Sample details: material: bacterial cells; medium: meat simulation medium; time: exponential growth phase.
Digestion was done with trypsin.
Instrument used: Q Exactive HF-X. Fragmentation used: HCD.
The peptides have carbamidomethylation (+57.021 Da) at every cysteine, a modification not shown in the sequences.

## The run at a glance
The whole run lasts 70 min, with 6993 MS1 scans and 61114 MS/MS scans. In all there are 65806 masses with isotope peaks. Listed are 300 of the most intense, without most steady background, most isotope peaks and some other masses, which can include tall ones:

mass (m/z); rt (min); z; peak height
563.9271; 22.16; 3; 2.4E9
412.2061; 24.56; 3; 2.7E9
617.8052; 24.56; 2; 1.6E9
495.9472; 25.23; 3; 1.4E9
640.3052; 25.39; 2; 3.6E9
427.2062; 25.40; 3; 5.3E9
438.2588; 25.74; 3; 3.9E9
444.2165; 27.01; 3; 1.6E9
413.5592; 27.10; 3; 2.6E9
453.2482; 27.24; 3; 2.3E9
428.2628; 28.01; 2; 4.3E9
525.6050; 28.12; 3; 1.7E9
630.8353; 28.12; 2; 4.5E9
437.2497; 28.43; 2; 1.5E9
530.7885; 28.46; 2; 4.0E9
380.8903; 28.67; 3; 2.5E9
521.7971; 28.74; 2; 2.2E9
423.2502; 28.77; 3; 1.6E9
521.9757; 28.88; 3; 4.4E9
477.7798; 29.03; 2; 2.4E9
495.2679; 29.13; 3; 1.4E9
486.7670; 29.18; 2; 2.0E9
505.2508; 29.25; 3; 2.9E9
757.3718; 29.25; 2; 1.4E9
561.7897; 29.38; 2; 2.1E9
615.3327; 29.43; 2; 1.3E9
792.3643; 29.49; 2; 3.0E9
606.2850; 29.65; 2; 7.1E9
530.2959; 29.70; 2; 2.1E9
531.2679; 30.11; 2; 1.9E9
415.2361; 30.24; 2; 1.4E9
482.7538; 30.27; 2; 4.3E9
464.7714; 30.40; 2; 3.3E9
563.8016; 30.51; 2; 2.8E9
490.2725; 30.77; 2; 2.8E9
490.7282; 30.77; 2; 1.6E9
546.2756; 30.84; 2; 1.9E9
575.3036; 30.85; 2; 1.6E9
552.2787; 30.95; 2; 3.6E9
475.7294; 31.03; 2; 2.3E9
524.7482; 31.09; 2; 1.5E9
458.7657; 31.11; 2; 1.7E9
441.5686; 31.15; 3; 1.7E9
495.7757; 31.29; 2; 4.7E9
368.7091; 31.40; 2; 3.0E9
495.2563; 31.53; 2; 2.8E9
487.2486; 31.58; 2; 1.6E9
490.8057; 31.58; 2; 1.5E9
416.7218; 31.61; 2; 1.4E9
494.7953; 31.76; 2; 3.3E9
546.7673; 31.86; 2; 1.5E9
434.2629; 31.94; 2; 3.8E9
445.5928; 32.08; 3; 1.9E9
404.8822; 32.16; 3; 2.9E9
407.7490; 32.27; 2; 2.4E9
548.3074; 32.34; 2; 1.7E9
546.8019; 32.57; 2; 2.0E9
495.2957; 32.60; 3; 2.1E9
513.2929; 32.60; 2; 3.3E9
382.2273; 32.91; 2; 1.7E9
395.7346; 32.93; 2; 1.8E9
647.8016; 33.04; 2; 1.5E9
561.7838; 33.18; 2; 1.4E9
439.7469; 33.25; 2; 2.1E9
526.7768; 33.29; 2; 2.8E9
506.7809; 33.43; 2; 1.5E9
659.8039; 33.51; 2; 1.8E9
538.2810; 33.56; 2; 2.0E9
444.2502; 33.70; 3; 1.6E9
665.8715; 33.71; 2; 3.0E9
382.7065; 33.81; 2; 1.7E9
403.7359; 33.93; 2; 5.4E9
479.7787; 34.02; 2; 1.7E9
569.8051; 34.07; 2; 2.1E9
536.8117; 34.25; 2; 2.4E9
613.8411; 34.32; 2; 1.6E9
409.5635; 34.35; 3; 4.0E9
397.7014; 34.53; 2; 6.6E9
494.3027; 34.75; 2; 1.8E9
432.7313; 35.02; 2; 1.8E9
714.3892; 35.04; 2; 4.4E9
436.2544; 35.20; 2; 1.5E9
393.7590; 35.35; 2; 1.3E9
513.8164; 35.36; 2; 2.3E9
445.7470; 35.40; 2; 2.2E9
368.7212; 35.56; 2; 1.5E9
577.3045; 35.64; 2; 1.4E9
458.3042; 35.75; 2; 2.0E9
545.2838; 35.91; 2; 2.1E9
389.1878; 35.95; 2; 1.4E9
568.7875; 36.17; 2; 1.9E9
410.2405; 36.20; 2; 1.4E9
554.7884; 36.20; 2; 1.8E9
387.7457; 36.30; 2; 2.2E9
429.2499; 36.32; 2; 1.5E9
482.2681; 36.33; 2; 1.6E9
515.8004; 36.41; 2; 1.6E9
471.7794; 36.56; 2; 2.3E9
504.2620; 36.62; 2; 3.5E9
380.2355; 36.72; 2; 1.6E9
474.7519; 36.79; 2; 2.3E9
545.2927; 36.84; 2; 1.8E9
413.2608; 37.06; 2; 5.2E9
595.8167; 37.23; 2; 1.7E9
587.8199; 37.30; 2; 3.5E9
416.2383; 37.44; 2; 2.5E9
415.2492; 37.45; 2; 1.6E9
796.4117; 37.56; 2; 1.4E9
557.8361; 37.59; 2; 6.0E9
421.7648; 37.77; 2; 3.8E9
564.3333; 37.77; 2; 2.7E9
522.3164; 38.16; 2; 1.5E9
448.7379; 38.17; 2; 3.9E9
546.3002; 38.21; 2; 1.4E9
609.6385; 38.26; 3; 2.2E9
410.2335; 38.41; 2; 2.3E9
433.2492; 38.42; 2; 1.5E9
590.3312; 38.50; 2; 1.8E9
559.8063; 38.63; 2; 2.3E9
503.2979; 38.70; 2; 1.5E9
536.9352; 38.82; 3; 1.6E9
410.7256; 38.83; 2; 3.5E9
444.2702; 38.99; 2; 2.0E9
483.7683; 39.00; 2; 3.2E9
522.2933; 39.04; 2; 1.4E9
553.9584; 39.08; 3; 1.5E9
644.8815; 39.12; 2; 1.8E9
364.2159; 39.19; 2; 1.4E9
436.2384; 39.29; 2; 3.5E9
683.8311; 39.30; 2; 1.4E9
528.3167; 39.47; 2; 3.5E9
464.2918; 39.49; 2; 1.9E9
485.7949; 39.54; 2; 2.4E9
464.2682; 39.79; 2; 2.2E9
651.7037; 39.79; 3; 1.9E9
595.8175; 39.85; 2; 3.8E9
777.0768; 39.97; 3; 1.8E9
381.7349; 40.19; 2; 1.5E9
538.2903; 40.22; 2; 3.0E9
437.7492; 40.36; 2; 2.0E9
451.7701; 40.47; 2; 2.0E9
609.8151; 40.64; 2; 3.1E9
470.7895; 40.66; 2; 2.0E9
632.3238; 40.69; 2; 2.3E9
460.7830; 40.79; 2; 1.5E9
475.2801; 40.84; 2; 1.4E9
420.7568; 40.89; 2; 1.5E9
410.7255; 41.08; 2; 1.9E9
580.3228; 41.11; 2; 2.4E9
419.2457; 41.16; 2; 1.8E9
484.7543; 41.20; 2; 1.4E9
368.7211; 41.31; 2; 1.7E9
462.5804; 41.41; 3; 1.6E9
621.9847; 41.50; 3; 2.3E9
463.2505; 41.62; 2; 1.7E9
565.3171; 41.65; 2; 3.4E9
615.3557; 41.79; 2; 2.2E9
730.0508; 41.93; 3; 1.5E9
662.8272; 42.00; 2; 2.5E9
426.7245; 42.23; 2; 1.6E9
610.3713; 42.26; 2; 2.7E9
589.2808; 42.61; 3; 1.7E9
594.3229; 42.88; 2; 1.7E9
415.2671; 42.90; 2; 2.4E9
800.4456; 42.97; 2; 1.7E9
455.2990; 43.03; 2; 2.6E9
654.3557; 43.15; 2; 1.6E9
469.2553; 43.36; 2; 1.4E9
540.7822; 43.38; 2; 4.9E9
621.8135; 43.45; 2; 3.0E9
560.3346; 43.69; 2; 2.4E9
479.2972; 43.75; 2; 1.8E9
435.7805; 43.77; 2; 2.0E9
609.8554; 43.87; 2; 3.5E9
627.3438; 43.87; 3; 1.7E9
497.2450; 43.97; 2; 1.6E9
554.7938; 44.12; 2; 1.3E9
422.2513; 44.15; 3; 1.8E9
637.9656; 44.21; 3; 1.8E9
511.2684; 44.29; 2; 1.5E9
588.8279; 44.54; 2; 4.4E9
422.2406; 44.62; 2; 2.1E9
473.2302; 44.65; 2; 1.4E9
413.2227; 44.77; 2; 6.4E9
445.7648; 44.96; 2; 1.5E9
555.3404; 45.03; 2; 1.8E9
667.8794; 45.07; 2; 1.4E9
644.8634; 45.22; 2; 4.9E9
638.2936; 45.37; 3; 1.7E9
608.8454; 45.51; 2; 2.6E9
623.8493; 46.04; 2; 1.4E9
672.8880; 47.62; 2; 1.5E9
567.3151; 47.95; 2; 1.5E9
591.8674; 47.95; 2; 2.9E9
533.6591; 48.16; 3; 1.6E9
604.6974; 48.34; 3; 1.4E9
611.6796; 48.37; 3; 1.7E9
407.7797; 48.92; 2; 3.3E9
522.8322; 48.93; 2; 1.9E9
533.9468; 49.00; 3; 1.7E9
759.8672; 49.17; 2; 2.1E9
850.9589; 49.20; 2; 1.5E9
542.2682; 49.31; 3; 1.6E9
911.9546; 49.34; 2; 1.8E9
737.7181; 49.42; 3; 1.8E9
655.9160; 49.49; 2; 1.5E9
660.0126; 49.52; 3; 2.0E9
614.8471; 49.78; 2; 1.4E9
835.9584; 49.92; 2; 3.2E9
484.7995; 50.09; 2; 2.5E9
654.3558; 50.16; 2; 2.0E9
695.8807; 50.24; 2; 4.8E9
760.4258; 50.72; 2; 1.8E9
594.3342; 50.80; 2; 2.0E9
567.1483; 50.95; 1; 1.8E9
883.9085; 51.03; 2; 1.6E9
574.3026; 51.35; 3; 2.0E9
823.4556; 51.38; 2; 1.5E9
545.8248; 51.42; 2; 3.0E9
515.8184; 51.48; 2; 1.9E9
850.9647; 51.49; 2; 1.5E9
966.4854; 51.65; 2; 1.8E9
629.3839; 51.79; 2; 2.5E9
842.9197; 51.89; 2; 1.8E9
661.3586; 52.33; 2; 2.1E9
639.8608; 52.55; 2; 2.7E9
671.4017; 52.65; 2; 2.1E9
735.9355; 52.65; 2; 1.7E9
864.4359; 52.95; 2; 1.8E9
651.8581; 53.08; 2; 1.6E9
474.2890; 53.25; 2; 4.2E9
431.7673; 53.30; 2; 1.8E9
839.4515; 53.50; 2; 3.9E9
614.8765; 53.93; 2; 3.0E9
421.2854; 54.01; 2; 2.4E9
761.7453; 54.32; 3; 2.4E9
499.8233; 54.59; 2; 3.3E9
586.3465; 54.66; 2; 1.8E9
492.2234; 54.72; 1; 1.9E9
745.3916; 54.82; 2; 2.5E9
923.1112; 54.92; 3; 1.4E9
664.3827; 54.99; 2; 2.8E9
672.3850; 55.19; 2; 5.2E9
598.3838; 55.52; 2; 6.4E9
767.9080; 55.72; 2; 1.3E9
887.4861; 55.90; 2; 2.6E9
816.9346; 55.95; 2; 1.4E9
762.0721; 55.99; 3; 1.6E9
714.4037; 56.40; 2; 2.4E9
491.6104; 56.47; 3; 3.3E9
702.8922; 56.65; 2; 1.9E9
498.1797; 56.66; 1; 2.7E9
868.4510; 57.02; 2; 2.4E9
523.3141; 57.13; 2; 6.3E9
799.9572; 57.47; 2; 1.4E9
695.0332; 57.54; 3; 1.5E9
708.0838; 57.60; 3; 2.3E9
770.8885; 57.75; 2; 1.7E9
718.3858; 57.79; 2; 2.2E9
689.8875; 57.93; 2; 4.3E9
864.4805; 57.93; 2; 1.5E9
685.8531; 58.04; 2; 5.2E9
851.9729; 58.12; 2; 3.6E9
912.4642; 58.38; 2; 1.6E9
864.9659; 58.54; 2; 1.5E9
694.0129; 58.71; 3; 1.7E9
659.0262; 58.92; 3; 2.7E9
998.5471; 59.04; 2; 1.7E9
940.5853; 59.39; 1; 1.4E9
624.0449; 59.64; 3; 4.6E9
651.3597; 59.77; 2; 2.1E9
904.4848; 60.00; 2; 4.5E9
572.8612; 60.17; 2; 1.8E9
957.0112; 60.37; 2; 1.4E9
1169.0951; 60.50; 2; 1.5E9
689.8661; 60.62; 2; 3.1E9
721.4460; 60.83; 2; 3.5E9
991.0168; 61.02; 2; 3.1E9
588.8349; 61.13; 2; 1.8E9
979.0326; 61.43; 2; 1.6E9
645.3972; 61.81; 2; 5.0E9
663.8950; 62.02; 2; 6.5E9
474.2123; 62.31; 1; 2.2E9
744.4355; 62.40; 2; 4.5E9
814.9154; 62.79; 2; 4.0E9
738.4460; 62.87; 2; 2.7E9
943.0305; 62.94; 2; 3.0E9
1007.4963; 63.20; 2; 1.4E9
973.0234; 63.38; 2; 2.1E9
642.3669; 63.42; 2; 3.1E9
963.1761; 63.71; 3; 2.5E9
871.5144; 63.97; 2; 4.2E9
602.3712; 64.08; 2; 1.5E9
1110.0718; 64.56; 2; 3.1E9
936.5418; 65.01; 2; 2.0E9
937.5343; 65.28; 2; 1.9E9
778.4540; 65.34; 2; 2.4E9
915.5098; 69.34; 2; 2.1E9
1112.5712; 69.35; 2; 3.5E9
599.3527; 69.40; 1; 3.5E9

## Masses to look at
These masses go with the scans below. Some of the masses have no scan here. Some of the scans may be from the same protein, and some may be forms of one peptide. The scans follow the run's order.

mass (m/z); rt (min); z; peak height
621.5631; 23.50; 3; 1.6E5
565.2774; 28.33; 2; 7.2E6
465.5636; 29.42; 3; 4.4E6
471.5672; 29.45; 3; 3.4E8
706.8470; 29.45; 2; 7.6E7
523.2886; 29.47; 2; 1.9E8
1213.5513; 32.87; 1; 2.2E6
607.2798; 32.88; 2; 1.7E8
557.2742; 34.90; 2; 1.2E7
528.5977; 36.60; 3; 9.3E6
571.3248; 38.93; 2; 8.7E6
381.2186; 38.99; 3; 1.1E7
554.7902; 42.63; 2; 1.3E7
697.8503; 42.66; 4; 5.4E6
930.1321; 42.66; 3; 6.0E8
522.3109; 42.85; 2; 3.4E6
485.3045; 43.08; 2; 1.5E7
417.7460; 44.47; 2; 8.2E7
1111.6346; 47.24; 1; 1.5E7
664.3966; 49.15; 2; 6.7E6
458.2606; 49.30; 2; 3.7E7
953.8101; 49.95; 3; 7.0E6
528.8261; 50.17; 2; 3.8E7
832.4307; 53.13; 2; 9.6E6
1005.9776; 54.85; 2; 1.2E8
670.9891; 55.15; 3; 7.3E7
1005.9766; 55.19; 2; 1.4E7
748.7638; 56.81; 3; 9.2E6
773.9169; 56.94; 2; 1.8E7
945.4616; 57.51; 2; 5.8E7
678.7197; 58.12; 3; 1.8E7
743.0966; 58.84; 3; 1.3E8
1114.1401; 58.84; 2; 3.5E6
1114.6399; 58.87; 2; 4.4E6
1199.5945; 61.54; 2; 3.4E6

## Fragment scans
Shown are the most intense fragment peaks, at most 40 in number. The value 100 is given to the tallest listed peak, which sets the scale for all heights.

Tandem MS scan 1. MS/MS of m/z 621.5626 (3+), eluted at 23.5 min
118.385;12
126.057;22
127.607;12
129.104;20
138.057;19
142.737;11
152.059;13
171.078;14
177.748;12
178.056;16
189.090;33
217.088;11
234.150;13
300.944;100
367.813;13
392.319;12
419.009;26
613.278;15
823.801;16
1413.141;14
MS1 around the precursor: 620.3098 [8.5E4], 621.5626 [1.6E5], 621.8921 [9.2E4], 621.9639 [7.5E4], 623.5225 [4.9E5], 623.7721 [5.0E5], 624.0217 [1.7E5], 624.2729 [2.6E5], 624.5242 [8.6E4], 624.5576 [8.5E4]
Suggested sequence: unknown

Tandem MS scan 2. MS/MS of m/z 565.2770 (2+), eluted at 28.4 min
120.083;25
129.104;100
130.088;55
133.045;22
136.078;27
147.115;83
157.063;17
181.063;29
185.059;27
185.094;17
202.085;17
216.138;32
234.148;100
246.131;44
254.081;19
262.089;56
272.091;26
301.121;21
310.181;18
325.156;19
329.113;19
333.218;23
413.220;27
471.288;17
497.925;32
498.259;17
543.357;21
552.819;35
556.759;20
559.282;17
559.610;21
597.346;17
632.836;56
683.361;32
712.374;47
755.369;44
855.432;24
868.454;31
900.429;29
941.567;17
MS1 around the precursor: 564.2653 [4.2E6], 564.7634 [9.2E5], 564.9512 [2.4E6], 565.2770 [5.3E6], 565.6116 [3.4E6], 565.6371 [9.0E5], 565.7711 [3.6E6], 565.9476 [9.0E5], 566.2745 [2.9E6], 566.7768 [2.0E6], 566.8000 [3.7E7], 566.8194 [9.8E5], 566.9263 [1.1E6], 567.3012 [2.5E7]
Suggested sequence: NM[Oxidation]LTQSEYK
Chance of being right: 90%
Alternatives: nothing close
Source protein: CYTH domain-containing protein (CKN69_08130, A0A7Z8D0B3)
Identified fragments:
147.115,y1
310.181,y2
755.369,y6
868.454,y7
262.089,b2
129.104,y1-H2O
130.088,y1-NH3
556.759,precursor-NH3^2+
136.078,imm. Y

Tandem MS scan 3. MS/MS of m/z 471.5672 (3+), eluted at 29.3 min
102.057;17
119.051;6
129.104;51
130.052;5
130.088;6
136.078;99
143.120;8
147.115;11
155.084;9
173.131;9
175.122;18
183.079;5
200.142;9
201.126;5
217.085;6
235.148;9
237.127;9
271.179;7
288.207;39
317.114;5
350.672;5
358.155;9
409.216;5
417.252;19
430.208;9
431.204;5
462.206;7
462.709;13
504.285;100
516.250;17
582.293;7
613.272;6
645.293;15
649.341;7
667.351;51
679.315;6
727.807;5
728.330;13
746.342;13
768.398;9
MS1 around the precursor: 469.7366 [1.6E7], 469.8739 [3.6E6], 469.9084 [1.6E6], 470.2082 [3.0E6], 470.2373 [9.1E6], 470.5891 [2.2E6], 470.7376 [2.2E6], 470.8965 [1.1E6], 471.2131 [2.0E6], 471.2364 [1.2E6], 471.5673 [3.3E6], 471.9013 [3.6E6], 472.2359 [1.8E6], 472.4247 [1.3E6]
Suggested sequence: AKGSGDETYSELR
Chance of being right: 98%
Alternatives: nothing close
Source protein: Probable transcriptional regulatory protein CKN69_03270 (CKN69_03270, A0A2R7ZQM6)
Identified fragments:
175.122,y1
288.207,y2
417.252,y3
504.285,y4
667.351,y5
768.398,y6
200.142,b2
516.250,b6
645.293,b7
746.342,b8
271.179,y2-NH3
649.341,y5-H2O
728.330,b8-H2O
217.085,internal-SE
317.114,internal-GSGD
102.057,imm. E
136.078,imm. Y

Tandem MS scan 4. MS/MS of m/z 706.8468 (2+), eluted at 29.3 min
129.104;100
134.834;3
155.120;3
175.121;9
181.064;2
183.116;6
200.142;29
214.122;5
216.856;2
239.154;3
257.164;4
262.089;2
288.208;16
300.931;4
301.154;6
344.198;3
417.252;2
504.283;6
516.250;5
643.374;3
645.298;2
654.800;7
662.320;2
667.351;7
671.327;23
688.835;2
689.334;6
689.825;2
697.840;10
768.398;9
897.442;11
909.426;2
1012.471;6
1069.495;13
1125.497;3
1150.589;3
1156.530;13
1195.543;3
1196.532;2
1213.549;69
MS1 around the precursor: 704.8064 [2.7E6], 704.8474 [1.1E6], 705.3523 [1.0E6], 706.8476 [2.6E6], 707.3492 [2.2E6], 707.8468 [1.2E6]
The same neutral mass as scan 3, at another charge and at about the same time. Shared peaks include scan 3's b6, b7, y1, y2, y3, y4, y5 and y6.
Suggested sequence: AKGSGDETYSELR
Chance of being right: 99%
Alternatives: nothing close
Source protein: Probable transcriptional regulatory protein CKN69_03270 (CKN69_03270, A0A2R7ZQM6)
Identified fragments:
175.121,y1
288.208,y2
417.252,y3
504.283,y4
667.351,y5
768.398,y6
897.442,y7
1012.471,y8
1069.495,y9
1156.530,y10
1213.549,y11
671.327,y12^2+
200.142,b2
257.164,b3
344.198,b4
516.250,b6
645.298,b7
1195.543,y11-H2O
1196.532,y11-NH3
662.320,y12-H2O^2+
183.116,b2-NH3
239.154,b3-H2O
697.840,precursor-H2O^2+

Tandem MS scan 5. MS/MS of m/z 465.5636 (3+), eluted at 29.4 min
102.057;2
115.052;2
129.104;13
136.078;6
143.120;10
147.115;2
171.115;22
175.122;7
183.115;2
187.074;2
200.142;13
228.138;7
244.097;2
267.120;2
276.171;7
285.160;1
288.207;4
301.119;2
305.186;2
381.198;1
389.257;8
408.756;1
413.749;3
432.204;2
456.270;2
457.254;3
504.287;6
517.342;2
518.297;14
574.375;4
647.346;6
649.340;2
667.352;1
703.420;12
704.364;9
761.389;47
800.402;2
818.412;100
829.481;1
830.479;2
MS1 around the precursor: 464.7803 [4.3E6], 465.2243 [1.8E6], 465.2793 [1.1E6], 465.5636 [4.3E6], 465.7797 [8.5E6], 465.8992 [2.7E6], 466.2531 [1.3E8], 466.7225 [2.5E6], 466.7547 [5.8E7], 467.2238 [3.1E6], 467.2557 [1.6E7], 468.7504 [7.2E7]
Suggested sequence: AKGSGDET[Dehydrated]YSELR
Chance of being right: 15%
Alternatives: AKGSGD[Dehydrated]ETYSELR - 10%; AKGS[Dehydrated]GDETYSELR - 10%; AKGSGDE[Dehydrated]TYSELR - 5%
Source protein: Probable transcriptional regulatory protein CKN69_03270 (CKN69_03270, A0A2R7ZQM6), if the peptide is right
Identified fragments (first sequence):
175.122,y1
288.207,y2
504.287,y4
667.352,y5
200.142,b2
649.340,y5-H2O
183.115,b2-NH3
102.057,imm. E
136.078,imm. Y

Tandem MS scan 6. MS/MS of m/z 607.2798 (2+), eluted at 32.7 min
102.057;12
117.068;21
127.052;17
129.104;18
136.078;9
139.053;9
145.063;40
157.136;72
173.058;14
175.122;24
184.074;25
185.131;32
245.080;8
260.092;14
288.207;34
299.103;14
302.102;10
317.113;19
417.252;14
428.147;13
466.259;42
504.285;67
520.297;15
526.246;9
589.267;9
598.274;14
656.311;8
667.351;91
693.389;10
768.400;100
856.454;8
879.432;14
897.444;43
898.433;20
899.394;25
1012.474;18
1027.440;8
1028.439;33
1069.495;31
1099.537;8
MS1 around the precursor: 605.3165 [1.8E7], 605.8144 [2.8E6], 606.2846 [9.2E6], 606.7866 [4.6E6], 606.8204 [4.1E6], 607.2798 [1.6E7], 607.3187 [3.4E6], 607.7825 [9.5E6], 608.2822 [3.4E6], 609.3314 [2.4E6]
Against scan 4, the neutral mass is about 199.13 Da lighter. Recurring here: scan 4's y2, y3, y4, y5, y6, y7, y8 and y9. Shifted by that mass: scan 4's b4 to 145.063 (b2 here), b6 to 317.113 (b4 here).
Suggested sequence: GSGDETYSELR
Chance of being right: 99%
Alternatives: nothing close
Source protein: Probable transcriptional regulatory protein CKN69_03270 (CKN69_03270, A0A2R7ZQM6)
Identified fragments:
175.122,y1
288.207,y2
417.252,y3
504.285,y4
667.351,y5
768.400,y6
897.444,y7
1012.474,y8
1069.495,y9
145.063,b2
317.113,b4
879.432,y7-H2O
526.246,y9-H2O^2+
127.052,b2-H2O
184.074,b3-H2O
299.103,b4-H2O
428.147,b5-H2O
117.068,a2
598.274,precursor-H2O^2+
173.058,internal-GD
245.080,internal-DE
260.092,internal-SGD
302.102,internal-GDE
102.057,imm. E
136.078,imm. Y
Apparently also in the isolation window: IGGEYNIPHGR, charge 2, m/z 606.82; its peaks: y4 466.259, y6 693.389, y7 856.454, y10 1099.537

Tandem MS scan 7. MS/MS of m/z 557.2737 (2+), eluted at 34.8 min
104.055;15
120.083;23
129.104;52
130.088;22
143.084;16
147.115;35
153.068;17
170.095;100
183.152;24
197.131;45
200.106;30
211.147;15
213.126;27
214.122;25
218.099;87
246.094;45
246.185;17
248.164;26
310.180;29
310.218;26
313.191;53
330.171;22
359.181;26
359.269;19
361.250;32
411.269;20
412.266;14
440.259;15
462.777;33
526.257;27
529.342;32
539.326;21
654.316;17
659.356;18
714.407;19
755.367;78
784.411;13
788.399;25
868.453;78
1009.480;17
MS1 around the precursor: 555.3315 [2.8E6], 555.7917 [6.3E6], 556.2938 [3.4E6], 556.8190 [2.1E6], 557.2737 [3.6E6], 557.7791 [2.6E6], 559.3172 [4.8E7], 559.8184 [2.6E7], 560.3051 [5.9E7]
Compared with scan 2, the neutral mass is about 16.01 Da lighter. The peaks in common include scan 2's y1, y2, y6 and y7.
Suggested sequence: NMLTQSEYK
Chance of being right: 99%
Alternatives: nothing close
Source protein: CYTH domain-containing protein (CKN69_08130, A0A7Z8D0B3)
Identified fragments:
147.115,y1
310.180,y2
526.257,y4
654.316,y5
755.367,y6
868.453,y7
246.094,b2
359.181,b3
129.104,y1-H2O
130.088,y1-NH3
218.099,a2
104.055,imm. M

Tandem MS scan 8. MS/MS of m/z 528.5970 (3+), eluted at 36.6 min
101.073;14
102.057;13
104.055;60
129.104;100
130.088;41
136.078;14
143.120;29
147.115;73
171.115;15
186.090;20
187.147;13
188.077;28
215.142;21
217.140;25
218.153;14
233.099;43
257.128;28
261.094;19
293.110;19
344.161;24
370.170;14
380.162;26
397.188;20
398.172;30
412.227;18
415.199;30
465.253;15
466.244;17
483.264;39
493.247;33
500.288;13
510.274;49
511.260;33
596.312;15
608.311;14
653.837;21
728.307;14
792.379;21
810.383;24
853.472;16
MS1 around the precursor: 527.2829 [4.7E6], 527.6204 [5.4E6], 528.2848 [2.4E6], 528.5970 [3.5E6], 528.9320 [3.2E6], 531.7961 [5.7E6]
Suggested sequence: MEQGTVKWFNSEK
Chance of being right: 90%
Alternatives: nothing close
Source protein: a variant or close relative of Cold-shock protein (CKN69_00580, A0A2R8A1N4)
Identified fragments:
147.115,y1
810.383,y6
261.094,b2
130.088,y1-NH3
792.379,y6-H2O
510.274,y8-H2O^2+
653.837,y11-NH3^2+
233.099,a2
104.055,imm. M

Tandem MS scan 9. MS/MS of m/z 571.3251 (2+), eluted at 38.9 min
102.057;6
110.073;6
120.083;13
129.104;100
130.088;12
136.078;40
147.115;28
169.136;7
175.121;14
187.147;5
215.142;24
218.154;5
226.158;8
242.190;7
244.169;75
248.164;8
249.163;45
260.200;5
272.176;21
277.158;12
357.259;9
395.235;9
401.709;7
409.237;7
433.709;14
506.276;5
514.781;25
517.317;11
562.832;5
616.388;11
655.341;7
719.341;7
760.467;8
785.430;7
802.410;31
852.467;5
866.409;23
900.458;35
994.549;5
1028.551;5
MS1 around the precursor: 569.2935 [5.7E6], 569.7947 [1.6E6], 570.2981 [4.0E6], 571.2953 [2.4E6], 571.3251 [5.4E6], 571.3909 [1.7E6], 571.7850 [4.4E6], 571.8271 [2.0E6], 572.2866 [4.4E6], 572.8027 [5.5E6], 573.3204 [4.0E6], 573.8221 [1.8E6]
Suggested sequence: IKDSGFVFTK
Chance of being right: 99%
Alternatives: nothing close
Source protein: CYTH domain-containing protein (CKN69_08130, A0A7Z8D0B3)
Identified fragments:
147.115,y1
248.164,y2
395.235,y3
785.430,y7
900.458,y8
1028.551,y9
514.781,y9^2+
242.190,b2
129.104,y1-H2O
130.088,y1-NH3
120.083,imm. F

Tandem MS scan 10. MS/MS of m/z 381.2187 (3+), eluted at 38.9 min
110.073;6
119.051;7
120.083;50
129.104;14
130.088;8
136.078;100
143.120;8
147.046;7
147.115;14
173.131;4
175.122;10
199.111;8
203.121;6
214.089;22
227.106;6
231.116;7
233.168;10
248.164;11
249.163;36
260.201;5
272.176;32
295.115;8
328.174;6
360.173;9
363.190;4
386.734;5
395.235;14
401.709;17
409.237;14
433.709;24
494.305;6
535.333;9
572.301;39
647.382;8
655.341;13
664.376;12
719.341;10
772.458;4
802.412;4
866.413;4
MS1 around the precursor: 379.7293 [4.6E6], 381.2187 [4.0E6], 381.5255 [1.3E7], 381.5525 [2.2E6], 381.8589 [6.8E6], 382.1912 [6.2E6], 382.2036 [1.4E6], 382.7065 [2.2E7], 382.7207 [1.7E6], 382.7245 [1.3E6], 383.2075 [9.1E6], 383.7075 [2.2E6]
The same neutral mass as scan 9, at another charge and at about the same time. Recurring here: that scan's y1, y2 and y3.
Suggested sequence: IKDSGFVFTK
Chance of being right: 90%
Alternatives: nothing close
Source protein: CYTH domain-containing protein (CKN69_08130, A0A7Z8D0B3)
Identified fragments:
147.115,y1
248.164,y2
395.235,y3
494.305,y4
130.088,y1-NH3
120.083,imm. F

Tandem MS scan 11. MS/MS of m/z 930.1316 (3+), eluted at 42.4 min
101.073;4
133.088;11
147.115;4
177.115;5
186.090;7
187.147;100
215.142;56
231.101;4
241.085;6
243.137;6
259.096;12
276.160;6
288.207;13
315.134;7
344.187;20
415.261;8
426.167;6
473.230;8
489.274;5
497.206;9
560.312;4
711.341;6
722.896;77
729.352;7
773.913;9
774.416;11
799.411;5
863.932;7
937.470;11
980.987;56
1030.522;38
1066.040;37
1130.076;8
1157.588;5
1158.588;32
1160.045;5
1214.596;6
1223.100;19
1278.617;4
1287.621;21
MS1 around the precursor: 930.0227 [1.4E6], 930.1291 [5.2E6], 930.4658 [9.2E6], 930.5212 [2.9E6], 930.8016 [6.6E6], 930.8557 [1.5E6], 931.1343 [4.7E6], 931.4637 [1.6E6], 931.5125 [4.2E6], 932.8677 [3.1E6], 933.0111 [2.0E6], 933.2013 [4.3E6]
Suggested sequence: TLEEGQAVSFEVEEGNRGPQAANVEK
Chance of being right: 99%
Alternatives: nothing close
Source protein: Cold-shock protein (CKN69_00580, A0A2R8A1N4)
Identified fragments:
147.115,y1
276.160,y2
489.274,y4
560.312,y5
799.411,y15^2+
863.932,y16^2+
937.470,y17^2+
980.987,y18^2+
1030.522,y19^2+
1066.040,y20^2+
1130.076,y21^2+
1158.588,y22^2+
1223.100,y23^2+
1287.621,y24^2+
215.142,b2
344.187,b3
473.230,b4
729.352,b7
1214.596,y23-NH3^2+
1278.617,y24-H2O^2+
711.341,b7-H2O
187.147,a2
186.090,internal-GQ
231.101,internal-EE-CO
241.085,internal-EE-H2O
243.137,internal-LE
259.096,internal-EE
315.134,internal-EGQ
101.073,imm. Q

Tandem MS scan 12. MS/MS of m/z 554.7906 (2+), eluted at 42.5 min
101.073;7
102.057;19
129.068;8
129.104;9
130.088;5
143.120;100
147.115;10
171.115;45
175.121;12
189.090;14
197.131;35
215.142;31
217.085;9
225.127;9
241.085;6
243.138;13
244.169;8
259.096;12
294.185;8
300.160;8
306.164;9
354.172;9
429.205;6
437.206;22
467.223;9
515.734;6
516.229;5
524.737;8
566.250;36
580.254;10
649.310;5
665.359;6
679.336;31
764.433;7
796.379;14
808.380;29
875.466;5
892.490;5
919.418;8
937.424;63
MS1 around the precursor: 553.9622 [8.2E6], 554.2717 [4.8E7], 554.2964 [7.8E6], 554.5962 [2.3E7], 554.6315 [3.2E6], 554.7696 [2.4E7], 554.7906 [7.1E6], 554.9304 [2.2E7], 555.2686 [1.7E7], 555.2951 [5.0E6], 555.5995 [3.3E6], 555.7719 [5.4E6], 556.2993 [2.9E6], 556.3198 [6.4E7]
Suggested sequence: SEQVEIEFK
Chance of being right: 90%
Alternatives: nothing close
Source protein: CYTH domain-containing protein (CKN69_08130, A0A7Z8D0B3)
Identified fragments:
147.115,y1
294.185,y2
665.359,y5
764.433,y6
892.490,y7
217.085,b2
129.104,y1-H2O
130.088,y1-NH3
875.466,y7-NH3
189.090,a2
101.073,imm. Q
102.057,imm. E
Apparently also in the isolation window: AVEEIEMMR, charge 2, m/z 554.27; its peaks: b2 171.115, y1 175.121, b3 300.160, y2 306.164, b4 429.205, y3 437.206, y4 566.250, y5 679.336, y6 808.380, y7 937.424

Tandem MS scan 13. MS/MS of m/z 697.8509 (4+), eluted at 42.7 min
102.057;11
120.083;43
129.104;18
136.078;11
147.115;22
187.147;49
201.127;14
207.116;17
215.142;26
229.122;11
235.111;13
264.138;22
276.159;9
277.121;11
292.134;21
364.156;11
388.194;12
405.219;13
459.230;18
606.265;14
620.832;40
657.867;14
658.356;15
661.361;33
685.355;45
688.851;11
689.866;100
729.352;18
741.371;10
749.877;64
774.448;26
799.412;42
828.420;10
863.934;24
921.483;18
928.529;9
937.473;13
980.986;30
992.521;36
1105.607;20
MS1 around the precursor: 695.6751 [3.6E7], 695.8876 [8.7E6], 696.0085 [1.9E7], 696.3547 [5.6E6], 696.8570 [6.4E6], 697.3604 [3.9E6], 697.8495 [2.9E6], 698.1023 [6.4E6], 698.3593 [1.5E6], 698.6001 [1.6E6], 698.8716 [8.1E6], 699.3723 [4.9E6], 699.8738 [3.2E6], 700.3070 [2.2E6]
Same neutral mass as scan 11, at another charge and at about the same time. The peaks in common include scan 11's b2, b7, y1, y2, y15^2+, y16^2+, y17^2+ and y18^2+.
Suggested sequence: TLEEGQAVSFEVEEGNRGPQAANVEK
Chance of being right: 90%
Alternatives: nothing close
Source protein: Cold-shock protein (CKN69_00580, A0A2R8A1N4)
Identified fragments:
147.115,y1
276.159,y2
620.832,y12^2+
685.355,y13^2+
749.877,y14^2+
799.412,y15^2+
863.934,y16^2+
937.473,y17^2+
980.986,y18^2+
215.142,b2
729.352,b7
828.420,b8
129.104,y1-H2O
187.147,a2
201.127,internal-EV-CO
207.116,internal-SF-CO
229.122,internal-EV
235.111,internal-SF
277.121,internal-FE
364.156,internal-SFE
405.219,internal-AVSF
102.057,imm. E
120.083,imm. F

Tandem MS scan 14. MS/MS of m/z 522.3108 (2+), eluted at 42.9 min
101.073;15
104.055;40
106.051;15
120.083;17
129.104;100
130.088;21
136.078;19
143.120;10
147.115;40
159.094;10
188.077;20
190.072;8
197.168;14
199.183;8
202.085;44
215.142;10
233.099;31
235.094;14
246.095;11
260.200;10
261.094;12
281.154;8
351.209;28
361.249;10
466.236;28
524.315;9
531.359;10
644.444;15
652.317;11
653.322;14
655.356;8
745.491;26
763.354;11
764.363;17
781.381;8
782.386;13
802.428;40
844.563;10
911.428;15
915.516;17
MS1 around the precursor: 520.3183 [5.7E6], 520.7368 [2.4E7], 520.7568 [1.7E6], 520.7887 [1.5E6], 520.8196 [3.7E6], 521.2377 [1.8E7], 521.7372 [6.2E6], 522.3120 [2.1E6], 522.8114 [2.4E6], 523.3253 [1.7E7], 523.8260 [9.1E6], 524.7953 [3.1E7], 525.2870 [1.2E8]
Suggested sequence: KIFMYTLK
Chance of being right: 99%
Alternatives: nothing close
Source protein: Glycosyltransferase (MX635_07910, A0AAW8R9G2)
Identified fragments:
147.115,y1
260.200,y2
361.249,y3
524.315,y4
655.356,y5
802.428,y6
915.516,y7
129.104,y1-H2O
130.088,y1-NH3
104.055,imm. M
120.083,imm. F
136.078,imm. Y

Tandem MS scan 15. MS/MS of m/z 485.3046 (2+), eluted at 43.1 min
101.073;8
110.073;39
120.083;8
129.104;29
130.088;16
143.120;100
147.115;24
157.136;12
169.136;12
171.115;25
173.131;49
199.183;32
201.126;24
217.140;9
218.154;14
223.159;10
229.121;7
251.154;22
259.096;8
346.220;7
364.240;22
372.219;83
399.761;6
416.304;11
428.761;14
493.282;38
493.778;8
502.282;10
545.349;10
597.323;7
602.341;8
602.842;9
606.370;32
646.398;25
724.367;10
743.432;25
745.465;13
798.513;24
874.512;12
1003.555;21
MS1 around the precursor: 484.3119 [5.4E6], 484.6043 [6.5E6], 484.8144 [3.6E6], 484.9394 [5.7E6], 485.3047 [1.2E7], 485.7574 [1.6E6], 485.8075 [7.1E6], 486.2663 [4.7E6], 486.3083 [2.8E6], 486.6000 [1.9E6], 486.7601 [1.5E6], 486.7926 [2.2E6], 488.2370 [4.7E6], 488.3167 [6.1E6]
Suggested sequence: LLHLFQAK
Chance of being right: 99%
Alternatives: nothing close
Source protein: CYTH domain-containing protein (CKN69_08130, A0A7Z8D0B3)
Identified fragments:
147.115,y1
218.154,y2
493.282,y4
606.370,y5
743.432,y6
372.219,y6^2+
428.761,y7^2+
364.240,b3
129.104,y1-H2O
130.088,y1-NH3
201.126,y2-NH3
199.183,a2
223.159,internal-LH-CO
251.154,internal-LH
101.073,imm. Q
110.073,imm. H
120.083,imm. F

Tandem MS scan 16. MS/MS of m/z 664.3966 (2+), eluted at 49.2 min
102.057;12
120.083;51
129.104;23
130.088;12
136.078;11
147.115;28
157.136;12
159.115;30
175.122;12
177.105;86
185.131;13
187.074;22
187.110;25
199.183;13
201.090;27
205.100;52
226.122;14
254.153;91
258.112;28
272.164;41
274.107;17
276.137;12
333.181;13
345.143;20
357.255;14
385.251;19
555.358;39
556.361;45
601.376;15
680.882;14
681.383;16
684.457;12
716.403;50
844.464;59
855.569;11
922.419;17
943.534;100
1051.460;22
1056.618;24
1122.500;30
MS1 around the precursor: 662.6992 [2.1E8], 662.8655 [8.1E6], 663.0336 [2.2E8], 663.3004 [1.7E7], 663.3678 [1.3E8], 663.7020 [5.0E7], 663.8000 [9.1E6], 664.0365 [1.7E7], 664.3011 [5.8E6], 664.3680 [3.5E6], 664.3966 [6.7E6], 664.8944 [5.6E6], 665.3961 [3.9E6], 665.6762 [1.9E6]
Suggested sequence: GTLIVQDEIIAR
Chance of being right: 90%
Alternatives: nothing close
Source protein: YceD family protein (MX635_06500, A0AAW8RB00)
Identified fragments:
175.122,y1
601.376,y5
716.403,y6
844.464,y7
943.534,y8
1056.618,y9
272.164,b3
385.251,b4
254.153,b3-H2O
357.255,a4
102.057,imm. E

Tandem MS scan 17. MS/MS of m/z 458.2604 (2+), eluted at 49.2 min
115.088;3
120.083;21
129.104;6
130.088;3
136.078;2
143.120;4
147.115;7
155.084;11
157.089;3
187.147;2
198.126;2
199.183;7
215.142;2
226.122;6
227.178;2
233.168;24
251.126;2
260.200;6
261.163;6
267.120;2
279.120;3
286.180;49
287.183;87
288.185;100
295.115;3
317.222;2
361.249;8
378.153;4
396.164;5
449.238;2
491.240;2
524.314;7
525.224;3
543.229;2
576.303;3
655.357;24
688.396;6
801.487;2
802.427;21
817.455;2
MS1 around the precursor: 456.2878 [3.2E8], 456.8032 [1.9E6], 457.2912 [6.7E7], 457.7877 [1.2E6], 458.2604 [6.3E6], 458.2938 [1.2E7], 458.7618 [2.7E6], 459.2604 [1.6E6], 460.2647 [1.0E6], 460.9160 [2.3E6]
Relative to scan 14, this peptide measures about 128.10 Da lighter. The peaks in common include that scan's y1, y2, y3, y4, y5 and y6.
Suggested sequence: IFMYTLK
Chance of being right: 99%
Alternatives: nothing close
Source protein: Glycosyltransferase (MX635_07910, A0AAW8R9G2)
Identified fragments:
147.115,y1
260.200,y2
361.249,y3
524.314,y4
655.357,y5
802.427,y6
261.163,b2
129.104,y1-H2O
130.088,y1-NH3
233.168,a2
378.153,internal-MYT-H2O
396.164,internal-MYT
120.083,imm. F
136.078,imm. Y

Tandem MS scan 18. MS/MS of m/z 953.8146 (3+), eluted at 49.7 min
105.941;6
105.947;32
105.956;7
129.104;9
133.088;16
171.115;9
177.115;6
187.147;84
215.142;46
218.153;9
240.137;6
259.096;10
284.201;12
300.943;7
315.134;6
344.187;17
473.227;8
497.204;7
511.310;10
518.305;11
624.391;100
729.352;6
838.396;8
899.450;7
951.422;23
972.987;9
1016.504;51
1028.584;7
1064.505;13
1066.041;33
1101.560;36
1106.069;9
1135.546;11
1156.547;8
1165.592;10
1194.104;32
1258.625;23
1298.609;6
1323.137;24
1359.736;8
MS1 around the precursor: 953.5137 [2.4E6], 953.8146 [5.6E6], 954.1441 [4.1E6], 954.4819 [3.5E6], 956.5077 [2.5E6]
Against scan 13, the neutral mass is about 71.05 Da heavier. The peaks in common include that scan's b2 and b7. Shifted by that mass, divided by the ion's charge: that scan's y16^2+ to 899.450 (y17^2+ here), y17^2+ to 972.987 (y18^2+ here), y18^2+ to 1016.504 (y19^2+ here).
Suggested sequence: TLEEGQAVSFEVEEGNRGPQAANVEKA
Chance of being right: 90%
Alternatives: nothing close
Source protein: Cold-shock protein (CKN69_00580, A0A2R8A1N4)
Identified fragments:
218.153,y2
899.450,y17^2+
972.987,y18^2+
1016.504,y19^2+
1066.041,y20^2+
1101.560,y21^2+
1165.592,y22^2+
1194.104,y23^2+
1258.625,y24^2+
1323.137,y25^2+
215.142,b2
344.187,b3
473.227,b4
729.352,b7
187.147,a2
171.115,internal-AV
259.096,internal-EE
315.134,internal-EGQ

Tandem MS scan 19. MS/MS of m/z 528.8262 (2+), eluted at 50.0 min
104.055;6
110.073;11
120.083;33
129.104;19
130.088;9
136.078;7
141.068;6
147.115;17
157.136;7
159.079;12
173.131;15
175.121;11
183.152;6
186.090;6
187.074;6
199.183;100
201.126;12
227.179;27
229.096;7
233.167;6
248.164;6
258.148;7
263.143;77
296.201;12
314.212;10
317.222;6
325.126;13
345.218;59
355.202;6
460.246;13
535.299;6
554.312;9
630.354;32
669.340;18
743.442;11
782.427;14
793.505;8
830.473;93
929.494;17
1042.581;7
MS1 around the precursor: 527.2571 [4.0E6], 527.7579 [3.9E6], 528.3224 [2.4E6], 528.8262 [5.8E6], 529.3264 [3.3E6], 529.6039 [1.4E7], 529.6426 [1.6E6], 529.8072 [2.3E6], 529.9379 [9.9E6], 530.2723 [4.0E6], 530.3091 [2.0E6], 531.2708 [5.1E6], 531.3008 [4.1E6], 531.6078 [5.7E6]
Suggested sequence: LISLGIDPTK
Chance of being right: 99%
Alternatives: nothing close
Source protein: CYTH domain-containing protein (CKN69_08130, A0A7Z8D0B3)
Identified fragments:
147.115,y1
248.164,y2
345.218,y3
460.246,y4
630.354,y6
743.442,y7
830.473,y8
227.179,b2
314.212,b3
129.104,y1-H2O
130.088,y1-NH3
296.201,b3-H2O
199.183,a2
173.131,internal-IS-CO
201.126,internal-IS
258.148,internal-SLG
Apparently also in the isolation window: ANNNMLFLDEIHR, charge 3, m/z 529.60; its peaks: y1 175.121, b2 186.090, y4 554.312, y5 669.340, y6 782.427, y7 929.494, y8 1042.581

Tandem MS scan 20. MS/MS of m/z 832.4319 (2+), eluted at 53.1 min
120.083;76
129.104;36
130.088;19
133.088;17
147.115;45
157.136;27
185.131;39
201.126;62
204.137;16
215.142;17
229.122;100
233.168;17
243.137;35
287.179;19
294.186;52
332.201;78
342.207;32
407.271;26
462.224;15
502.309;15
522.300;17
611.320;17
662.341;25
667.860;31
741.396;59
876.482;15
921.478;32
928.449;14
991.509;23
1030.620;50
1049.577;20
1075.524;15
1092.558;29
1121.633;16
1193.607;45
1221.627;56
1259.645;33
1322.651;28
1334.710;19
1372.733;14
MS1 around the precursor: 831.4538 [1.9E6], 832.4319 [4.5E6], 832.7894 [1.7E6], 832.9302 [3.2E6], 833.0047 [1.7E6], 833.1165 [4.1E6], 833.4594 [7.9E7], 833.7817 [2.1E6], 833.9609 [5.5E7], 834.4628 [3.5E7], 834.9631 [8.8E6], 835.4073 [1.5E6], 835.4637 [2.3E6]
Suggested sequence: DLLETTDTLSLEEGK
Chance of being right: 99%
Alternatives: nothing close
Source protein: CYTH domain-containing protein (CKN69_08130, A0A7Z8D0B3)
Identified fragments:
147.115,y1
204.137,y2
462.224,y4
662.341,y6
876.482,y8
991.509,y9
1092.558,y10
1193.607,y11
1322.651,y12
229.122,b2
342.207,b3
129.104,y1-H2O
130.088,y1-NH3
1075.524,y10-NH3
201.126,a2

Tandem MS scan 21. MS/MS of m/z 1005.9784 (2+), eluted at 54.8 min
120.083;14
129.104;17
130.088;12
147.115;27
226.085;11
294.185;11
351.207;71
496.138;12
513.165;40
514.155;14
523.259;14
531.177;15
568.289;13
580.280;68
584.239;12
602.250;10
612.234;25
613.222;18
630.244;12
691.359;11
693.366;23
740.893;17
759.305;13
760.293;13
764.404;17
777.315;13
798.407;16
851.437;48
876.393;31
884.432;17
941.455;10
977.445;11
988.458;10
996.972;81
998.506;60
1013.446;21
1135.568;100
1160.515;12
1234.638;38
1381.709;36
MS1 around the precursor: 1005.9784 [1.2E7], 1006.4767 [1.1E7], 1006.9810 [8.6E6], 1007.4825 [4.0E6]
Suggested sequence: ENGDDVFVHFSAIGGDGFK
Chance of being right: 99%
Alternatives: nothing close
Source protein: Cold-shock protein (CKN69_00580, A0A2R8A1N4)
Identified fragments:
147.115,y1
294.185,y2
351.207,y3
523.259,y5
580.280,y6
693.366,y7
764.404,y8
851.437,y9
998.506,y10
1135.568,y11
568.289,y11^2+
1234.638,y12
1381.709,y13
691.359,y13^2+
740.893,y14^2+
798.407,y15^2+
884.432,y17^2+
941.455,y18^2+
531.177,b5
630.244,b6
777.315,b7
876.393,b8
1013.446,b9
1160.515,b10
129.104,y1-H2O
130.088,y1-NH3
226.085,b2-H2O
513.165,b5-H2O
612.234,b6-H2O
613.222,b6-NH3
759.305,b7-H2O
760.293,b7-NH3
602.250,a6
996.972,precursor-H2O^2+
120.083,imm. F

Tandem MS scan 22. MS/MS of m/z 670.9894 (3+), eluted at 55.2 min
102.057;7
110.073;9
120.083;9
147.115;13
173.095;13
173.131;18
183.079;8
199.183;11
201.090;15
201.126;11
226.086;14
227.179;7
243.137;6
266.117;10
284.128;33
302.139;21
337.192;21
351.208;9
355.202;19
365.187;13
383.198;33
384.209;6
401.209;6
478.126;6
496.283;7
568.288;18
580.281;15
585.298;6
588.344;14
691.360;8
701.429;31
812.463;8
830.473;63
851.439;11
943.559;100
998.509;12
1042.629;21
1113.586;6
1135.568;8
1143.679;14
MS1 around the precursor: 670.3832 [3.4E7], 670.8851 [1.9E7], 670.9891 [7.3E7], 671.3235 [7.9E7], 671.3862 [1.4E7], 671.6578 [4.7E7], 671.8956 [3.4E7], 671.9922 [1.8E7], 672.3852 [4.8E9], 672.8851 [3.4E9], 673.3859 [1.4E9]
The same neutral mass as scan 21, at another charge and at about the same time. The peaks in common include scan 21's y1, y3, y6, y9, y10, y11, y11^2+ and y13^2+.
Suggested sequence: ENGDDVFVHFSAIGGDGFK
Chance of being right: 90%
Alternatives: nothing close
Source protein: Cold-shock protein (CKN69_00580, A0A2R8A1N4)
Identified fragments:
147.115,y1
351.208,y3
580.281,y6
851.439,y9
998.509,y10
1135.568,y11
568.288,y11^2+
691.360,y13^2+
226.086,b2-H2O
102.057,a1
110.073,imm. H
120.083,imm. F

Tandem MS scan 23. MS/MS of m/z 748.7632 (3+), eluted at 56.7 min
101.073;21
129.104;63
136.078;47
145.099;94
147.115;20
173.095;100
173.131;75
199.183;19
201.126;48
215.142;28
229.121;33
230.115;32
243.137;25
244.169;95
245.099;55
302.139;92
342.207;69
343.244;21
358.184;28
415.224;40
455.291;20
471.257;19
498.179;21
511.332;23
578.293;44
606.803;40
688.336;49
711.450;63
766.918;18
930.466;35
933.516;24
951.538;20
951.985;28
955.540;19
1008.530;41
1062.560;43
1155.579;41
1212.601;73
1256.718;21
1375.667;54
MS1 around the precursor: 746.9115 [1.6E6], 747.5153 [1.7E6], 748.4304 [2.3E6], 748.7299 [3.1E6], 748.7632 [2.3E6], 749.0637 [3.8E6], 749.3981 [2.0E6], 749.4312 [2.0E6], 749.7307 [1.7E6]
Suggested sequence: SLKPVSVPM[Oxidation]LIEANELYVPK at M+1
Chance of being right: 90%
Alternatives: nothing close
Source protein: YceD family protein (MX635_06500, A0AAW8RB00)
Identified fragments:
147.115,y1
244.169,y2
933.516,y8
1062.560,y9
766.918,y13^2+
201.126,b2
711.450,b7
955.540,b9
129.104,y1-H2O
173.131,a2
358.184,internal-PM[Oxidation]L
136.078,imm. Y

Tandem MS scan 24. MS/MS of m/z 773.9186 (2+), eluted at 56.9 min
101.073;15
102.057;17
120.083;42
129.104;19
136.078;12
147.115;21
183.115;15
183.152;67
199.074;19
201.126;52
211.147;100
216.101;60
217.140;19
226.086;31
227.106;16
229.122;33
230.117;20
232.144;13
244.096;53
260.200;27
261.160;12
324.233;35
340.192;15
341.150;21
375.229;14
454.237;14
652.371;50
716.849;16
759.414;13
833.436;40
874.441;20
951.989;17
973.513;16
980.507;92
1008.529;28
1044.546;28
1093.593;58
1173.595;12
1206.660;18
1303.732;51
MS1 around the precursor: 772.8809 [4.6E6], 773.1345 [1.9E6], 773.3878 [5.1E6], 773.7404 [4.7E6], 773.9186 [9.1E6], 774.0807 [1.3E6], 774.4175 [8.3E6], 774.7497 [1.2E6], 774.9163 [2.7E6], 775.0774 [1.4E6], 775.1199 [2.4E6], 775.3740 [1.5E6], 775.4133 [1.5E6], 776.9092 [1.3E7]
Suggested sequence: NEPLIFSEEIDLK
Chance of being right: 99%
Alternatives: nothing close
Source protein: YceD family protein (MX635_06500, A0AAW8RB00)
Identified fragments:
147.115,y1
260.200,y2
375.229,y3
833.436,y7
980.507,y8
1093.593,y9
1303.732,y11
652.371,y11^2+
244.096,b2
341.150,b3
454.237,b4
129.104,y1-H2O
226.086,b2-H2O
216.101,a2
183.152,internal-PL-CO
201.126,internal-ID-CO
211.147,internal-PL
227.106,internal-EP
229.122,internal-ID
324.233,internal-PLI
340.192,internal-EPL
102.057,imm. E
120.083,imm. F

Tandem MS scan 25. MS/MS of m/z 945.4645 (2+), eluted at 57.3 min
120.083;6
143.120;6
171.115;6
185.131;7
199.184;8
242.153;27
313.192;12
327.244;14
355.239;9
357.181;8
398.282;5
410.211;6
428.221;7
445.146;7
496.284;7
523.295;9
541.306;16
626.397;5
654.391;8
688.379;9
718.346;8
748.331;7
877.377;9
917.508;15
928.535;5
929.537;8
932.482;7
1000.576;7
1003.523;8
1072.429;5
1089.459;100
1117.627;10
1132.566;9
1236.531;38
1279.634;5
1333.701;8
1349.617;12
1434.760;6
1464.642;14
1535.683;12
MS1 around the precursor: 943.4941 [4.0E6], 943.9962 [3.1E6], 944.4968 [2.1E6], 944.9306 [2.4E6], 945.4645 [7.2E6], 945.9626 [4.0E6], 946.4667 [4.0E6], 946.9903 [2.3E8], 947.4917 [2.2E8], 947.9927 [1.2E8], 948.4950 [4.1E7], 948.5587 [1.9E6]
Suggested sequence: LAGLADLFPDESRDNQE
Chance of being right: 99%
Alternatives: nothing close
Source protein: YceD family protein (MX635_06500, A0AAW8RB00)
Identified fragments:
748.331,y6
877.377,y7
1089.459,y9
1236.531,y10
1349.617,y11
1464.642,y12
1535.683,y13
185.131,b2
242.153,b3
355.239,b4
541.306,b6
654.391,b7
1072.429,y9-NH3
523.295,b6-H2O
327.244,a4
626.397,a7
143.120,internal-GL-CO
171.115,internal-GL
313.192,internal-AGLA
357.181,internal-GLAD
120.083,imm. F
Apparently also in the isolation window: EMSDFFEATLAENADAK, charge 2, m/z 944.93; its peaks: y7 718.346, y9 932.482, y10 1003.523, y11 1132.566, y12 1279.634

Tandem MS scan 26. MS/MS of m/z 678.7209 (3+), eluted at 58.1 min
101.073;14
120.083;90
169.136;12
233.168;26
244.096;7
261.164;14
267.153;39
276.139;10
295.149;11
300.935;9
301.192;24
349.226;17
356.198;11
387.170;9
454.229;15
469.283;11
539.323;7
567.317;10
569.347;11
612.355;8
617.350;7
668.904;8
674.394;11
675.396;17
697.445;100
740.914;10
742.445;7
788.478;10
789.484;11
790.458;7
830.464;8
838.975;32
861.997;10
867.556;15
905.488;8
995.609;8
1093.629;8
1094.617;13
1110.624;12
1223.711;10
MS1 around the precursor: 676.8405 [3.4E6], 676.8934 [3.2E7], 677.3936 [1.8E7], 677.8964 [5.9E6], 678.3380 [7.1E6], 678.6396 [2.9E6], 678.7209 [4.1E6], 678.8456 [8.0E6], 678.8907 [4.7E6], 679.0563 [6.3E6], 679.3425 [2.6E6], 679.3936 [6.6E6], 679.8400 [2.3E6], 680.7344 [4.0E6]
Suggested sequence: FFQQFLLDQGIPLRPSK
Chance of being right: 99%
Alternatives: nothing close
Source protein: CYTH domain-containing protein (CKN69_08130, A0A7Z8D0B3)
Identified fragments:
697.445,y6
349.226,y6^2+
867.556,y8
995.609,y9
1110.624,y10
1223.711,y11
612.355,y11^2+
668.904,y12^2+
742.445,y13^2+
295.149,b2
469.283,y4-H2O
1093.629,y10-NH3
861.997,y15-NH3^2+
267.153,a2
233.168,internal-FL-CO
244.096,internal-DQ
261.164,internal-FL
276.139,internal-FQ
101.073,imm. Q
120.083,imm. F

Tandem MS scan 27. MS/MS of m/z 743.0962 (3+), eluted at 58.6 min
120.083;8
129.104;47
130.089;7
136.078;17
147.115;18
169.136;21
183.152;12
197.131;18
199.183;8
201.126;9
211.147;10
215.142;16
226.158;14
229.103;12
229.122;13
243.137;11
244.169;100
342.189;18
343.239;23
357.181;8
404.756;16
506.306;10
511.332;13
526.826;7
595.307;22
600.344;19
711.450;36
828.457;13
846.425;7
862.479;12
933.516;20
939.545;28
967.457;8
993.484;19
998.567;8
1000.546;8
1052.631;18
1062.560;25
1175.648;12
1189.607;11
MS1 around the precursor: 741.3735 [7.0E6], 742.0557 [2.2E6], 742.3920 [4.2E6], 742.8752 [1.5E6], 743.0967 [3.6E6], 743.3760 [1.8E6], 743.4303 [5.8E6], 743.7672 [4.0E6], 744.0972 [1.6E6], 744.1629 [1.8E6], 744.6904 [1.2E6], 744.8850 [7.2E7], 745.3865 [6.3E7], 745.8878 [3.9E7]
Suggested sequence: SLKPVSVPMLIEANELYVPK
Chance of being right: 99%
Alternatives: nothing close
Source protein: YceD family protein (MX635_06500, A0AAW8RB00)
Identified fragments:
147.115,y1
244.169,y2
343.239,y3
506.306,y4
862.479,y7
933.516,y8
1062.560,y9
1175.648,y10
201.126,b2
711.450,b7
404.756,b8^2+
939.545,b9
1052.631,b10
129.104,y1-H2O
130.089,y1-NH3
226.158,y2-H2O
169.136,internal-PV-CO
197.131,internal-PV
215.142,internal-IE-CO
229.103,internal-PM
243.137,internal-IE
342.189,internal-PML
357.181,internal-NEL
136.078,imm. Y

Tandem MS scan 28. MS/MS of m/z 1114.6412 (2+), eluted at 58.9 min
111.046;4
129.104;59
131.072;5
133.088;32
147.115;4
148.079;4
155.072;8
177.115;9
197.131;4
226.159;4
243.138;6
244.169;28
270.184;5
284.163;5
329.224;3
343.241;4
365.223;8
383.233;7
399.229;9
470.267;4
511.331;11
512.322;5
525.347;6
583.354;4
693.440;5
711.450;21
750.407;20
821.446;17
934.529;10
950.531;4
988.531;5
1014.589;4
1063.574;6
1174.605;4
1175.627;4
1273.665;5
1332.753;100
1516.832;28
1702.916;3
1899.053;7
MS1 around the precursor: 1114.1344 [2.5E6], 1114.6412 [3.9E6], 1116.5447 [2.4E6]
Suggested sequence: SLKPVSVPMLIEANELYVPK at M+1
Chance of being right: 90%
Alternatives: nothing close
Source protein: YceD family protein (MX635_06500, A0AAW8RB00)
Identified fragments:
147.115,y1
244.169,y2
343.241,y3
1516.832,y13
1702.916,y15
1899.053,y17
329.224,b3
525.347,b5
711.450,b7
129.104,y1-H2O
226.159,y2-H2O
750.407,y13-NH3^2+
693.440,b7-H2O
284.163,internal-PVS
383.233,internal-PVSV

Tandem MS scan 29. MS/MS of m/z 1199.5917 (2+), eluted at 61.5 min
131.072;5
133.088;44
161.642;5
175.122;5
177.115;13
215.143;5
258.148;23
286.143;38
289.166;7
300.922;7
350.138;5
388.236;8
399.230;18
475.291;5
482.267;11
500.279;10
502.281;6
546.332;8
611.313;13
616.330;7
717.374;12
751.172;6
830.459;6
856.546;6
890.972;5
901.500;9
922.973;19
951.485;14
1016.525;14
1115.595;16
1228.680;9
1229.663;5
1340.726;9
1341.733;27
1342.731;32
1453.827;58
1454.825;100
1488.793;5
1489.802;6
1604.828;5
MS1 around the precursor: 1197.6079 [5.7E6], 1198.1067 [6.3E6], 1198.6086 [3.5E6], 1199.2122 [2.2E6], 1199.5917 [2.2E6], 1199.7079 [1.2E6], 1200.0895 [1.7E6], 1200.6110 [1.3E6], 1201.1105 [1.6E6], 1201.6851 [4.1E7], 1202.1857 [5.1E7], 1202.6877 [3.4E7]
Suggested sequence: YEGFGPN[Deamidated]GSM[Oxidation]IIVDALTNNVNR
Chance of being right: 65%
Alternatives: nothing close
Source protein: Probable transcriptional regulatory protein CKN69_03270 (CKN69_03270, A0A2R7ZQM6), if the peptide is right
Identified fragments:
175.122,y1
289.166,y2
388.236,y3
502.281,y4
616.330,y5
717.374,y6
830.459,y7
901.500,y8
1016.525,y9
1115.595,y10
1228.680,y11
1488.793,y13
922.973,y17^2+
951.485,y18^2+
350.138,b3
890.972,y17-CH4SO^2+
286.143,internal-VDA
399.230,internal-IVDA
1489.802,y13 isotope

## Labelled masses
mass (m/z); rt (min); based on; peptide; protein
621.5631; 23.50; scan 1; not assigned; -
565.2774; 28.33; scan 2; NM[Oxidation]LTQSEYK; CYTH domain-containing protein (A0A7Z8D0B3)
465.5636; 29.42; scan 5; AKGSGDET[Dehydrated]YSELR (only a guess); Probable transcriptional regulatory protein CKN69_03270 (A0A2R7ZQM6), if the peptide is right
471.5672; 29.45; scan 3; AKGSGDETYSELR; Probable transcriptional regulatory protein CKN69_03270 (A0A2R7ZQM6)
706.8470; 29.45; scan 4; AKGSGDETYSELR; Probable transcriptional regulatory protein CKN69_03270 (A0A2R7ZQM6)
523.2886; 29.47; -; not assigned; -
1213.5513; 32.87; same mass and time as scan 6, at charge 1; GSGDETYSELR; Probable transcriptional regulatory protein CKN69_03270 (A0A2R7ZQM6)
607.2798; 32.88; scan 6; GSGDETYSELR; Probable transcriptional regulatory protein CKN69_03270 (A0A2R7ZQM6)
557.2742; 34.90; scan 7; NMLTQSEYK; CYTH domain-containing protein (A0A7Z8D0B3)
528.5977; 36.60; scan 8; MEQGTVKWFNSEK; a variant or close relative of Cold-shock protein (A0A2R8A1N4)
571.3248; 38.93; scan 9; IKDSGFVFTK; CYTH domain-containing protein (A0A7Z8D0B3)
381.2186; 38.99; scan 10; IKDSGFVFTK; CYTH domain-containing protein (A0A7Z8D0B3)
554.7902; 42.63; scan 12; SEQVEIEFK; CYTH domain-containing protein (A0A7Z8D0B3)
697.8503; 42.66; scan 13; TLEEGQAVSFEVEEGNRGPQAANVEK; Cold-shock protein (A0A2R8A1N4)
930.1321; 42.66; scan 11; TLEEGQAVSFEVEEGNRGPQAANVEK; Cold-shock protein (A0A2R8A1N4)
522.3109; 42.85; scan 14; KIFMYTLK; Glycosyltransferase (A0AAW8R9G2)
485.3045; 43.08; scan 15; LLHLFQAK; CYTH domain-containing protein (A0A7Z8D0B3)
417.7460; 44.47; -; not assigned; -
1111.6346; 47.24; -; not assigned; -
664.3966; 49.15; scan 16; GTLIVQDEIIAR; YceD family protein (A0AAW8RB00)
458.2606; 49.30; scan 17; IFMYTLK; Glycosyltransferase (A0AAW8R9G2)
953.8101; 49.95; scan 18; TLEEGQAVSFEVEEGNRGPQAANVEKA; Cold-shock protein (A0A2R8A1N4)
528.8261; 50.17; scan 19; LISLGIDPTK; CYTH domain-containing protein (A0A7Z8D0B3)
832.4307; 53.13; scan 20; DLLETTDTLSLEEGK; CYTH domain-containing protein (A0A7Z8D0B3)
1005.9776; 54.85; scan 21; ENGDDVFVHFSAIGGDGFK; Cold-shock protein (A0A2R8A1N4)
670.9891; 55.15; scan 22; ENGDDVFVHFSAIGGDGFK; Cold-shock protein (A0A2R8A1N4)
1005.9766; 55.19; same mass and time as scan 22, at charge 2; ENGDDVFVHFSAIGGDGFK; Cold-shock protein (A0A2R8A1N4)
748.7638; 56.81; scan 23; SLKPVSVPM[Oxidation]LIEANELYVPK at M+1; YceD family protein (A0AAW8RB00)
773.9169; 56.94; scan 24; NEPLIFSEEIDLK; YceD family protein (A0AAW8RB00)
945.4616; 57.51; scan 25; LAGLADLFPDESRDNQE; YceD family protein (A0AAW8RB00)
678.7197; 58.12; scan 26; FFQQFLLDQGIPLRPSK; CYTH domain-containing protein (A0A7Z8D0B3)
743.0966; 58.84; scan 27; SLKPVSVPMLIEANELYVPK; YceD family protein (A0AAW8RB00)
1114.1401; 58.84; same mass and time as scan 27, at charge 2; SLKPVSVPMLIEANELYVPK; YceD family protein (A0AAW8RB00)
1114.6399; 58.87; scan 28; SLKPVSVPMLIEANELYVPK at M+1; YceD family protein (A0AAW8RB00)
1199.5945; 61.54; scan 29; YEGFGPN[Deamidated]GSM[Oxidation]IIVDALTNNVNR (uncertain); Probable transcriptional regulatory protein CKN69_03270 (A0A2R7ZQM6), if the peptide is right

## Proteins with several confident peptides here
- Scans 2, 7, 9, 10, 12, 15, 19, 20 and 26: 7 peptides of CYTH domain-containing protein (CKN69_08130, A0A7Z8D0B3). These scans cover residues 2-19, 21-28, 74-88, 96-115 and 164-180 of its 193 residues.
- Scans 3, 4 and 6: 2 peptides of Probable transcriptional regulatory protein CKN69_03270 (CKN69_03270, A0A2R7ZQM6). These scans cover residues 71-83 of its 239 residues. Scans 5 and 29 may belong here too.
- Scans 8, 11, 13, 18, 21 and 22: 4 peptides of Cold-shock protein (CKN69_00580, A0A2R8A1N4) or of its close relatives.
- Scans 14 and 17: 2 peptides of Glycosyltransferase (MX635_07910, A0AAW8R9G2). These scans cover residues 265-272 of its 277 residues.
- Scans 16, 23, 24, 25, 27 and 28: 4 peptides of YceD family protein (MX635_06500, A0AAW8RB00). These scans cover residues 13-25, 45-56, 70-89 and 170-186 of its 186 residues.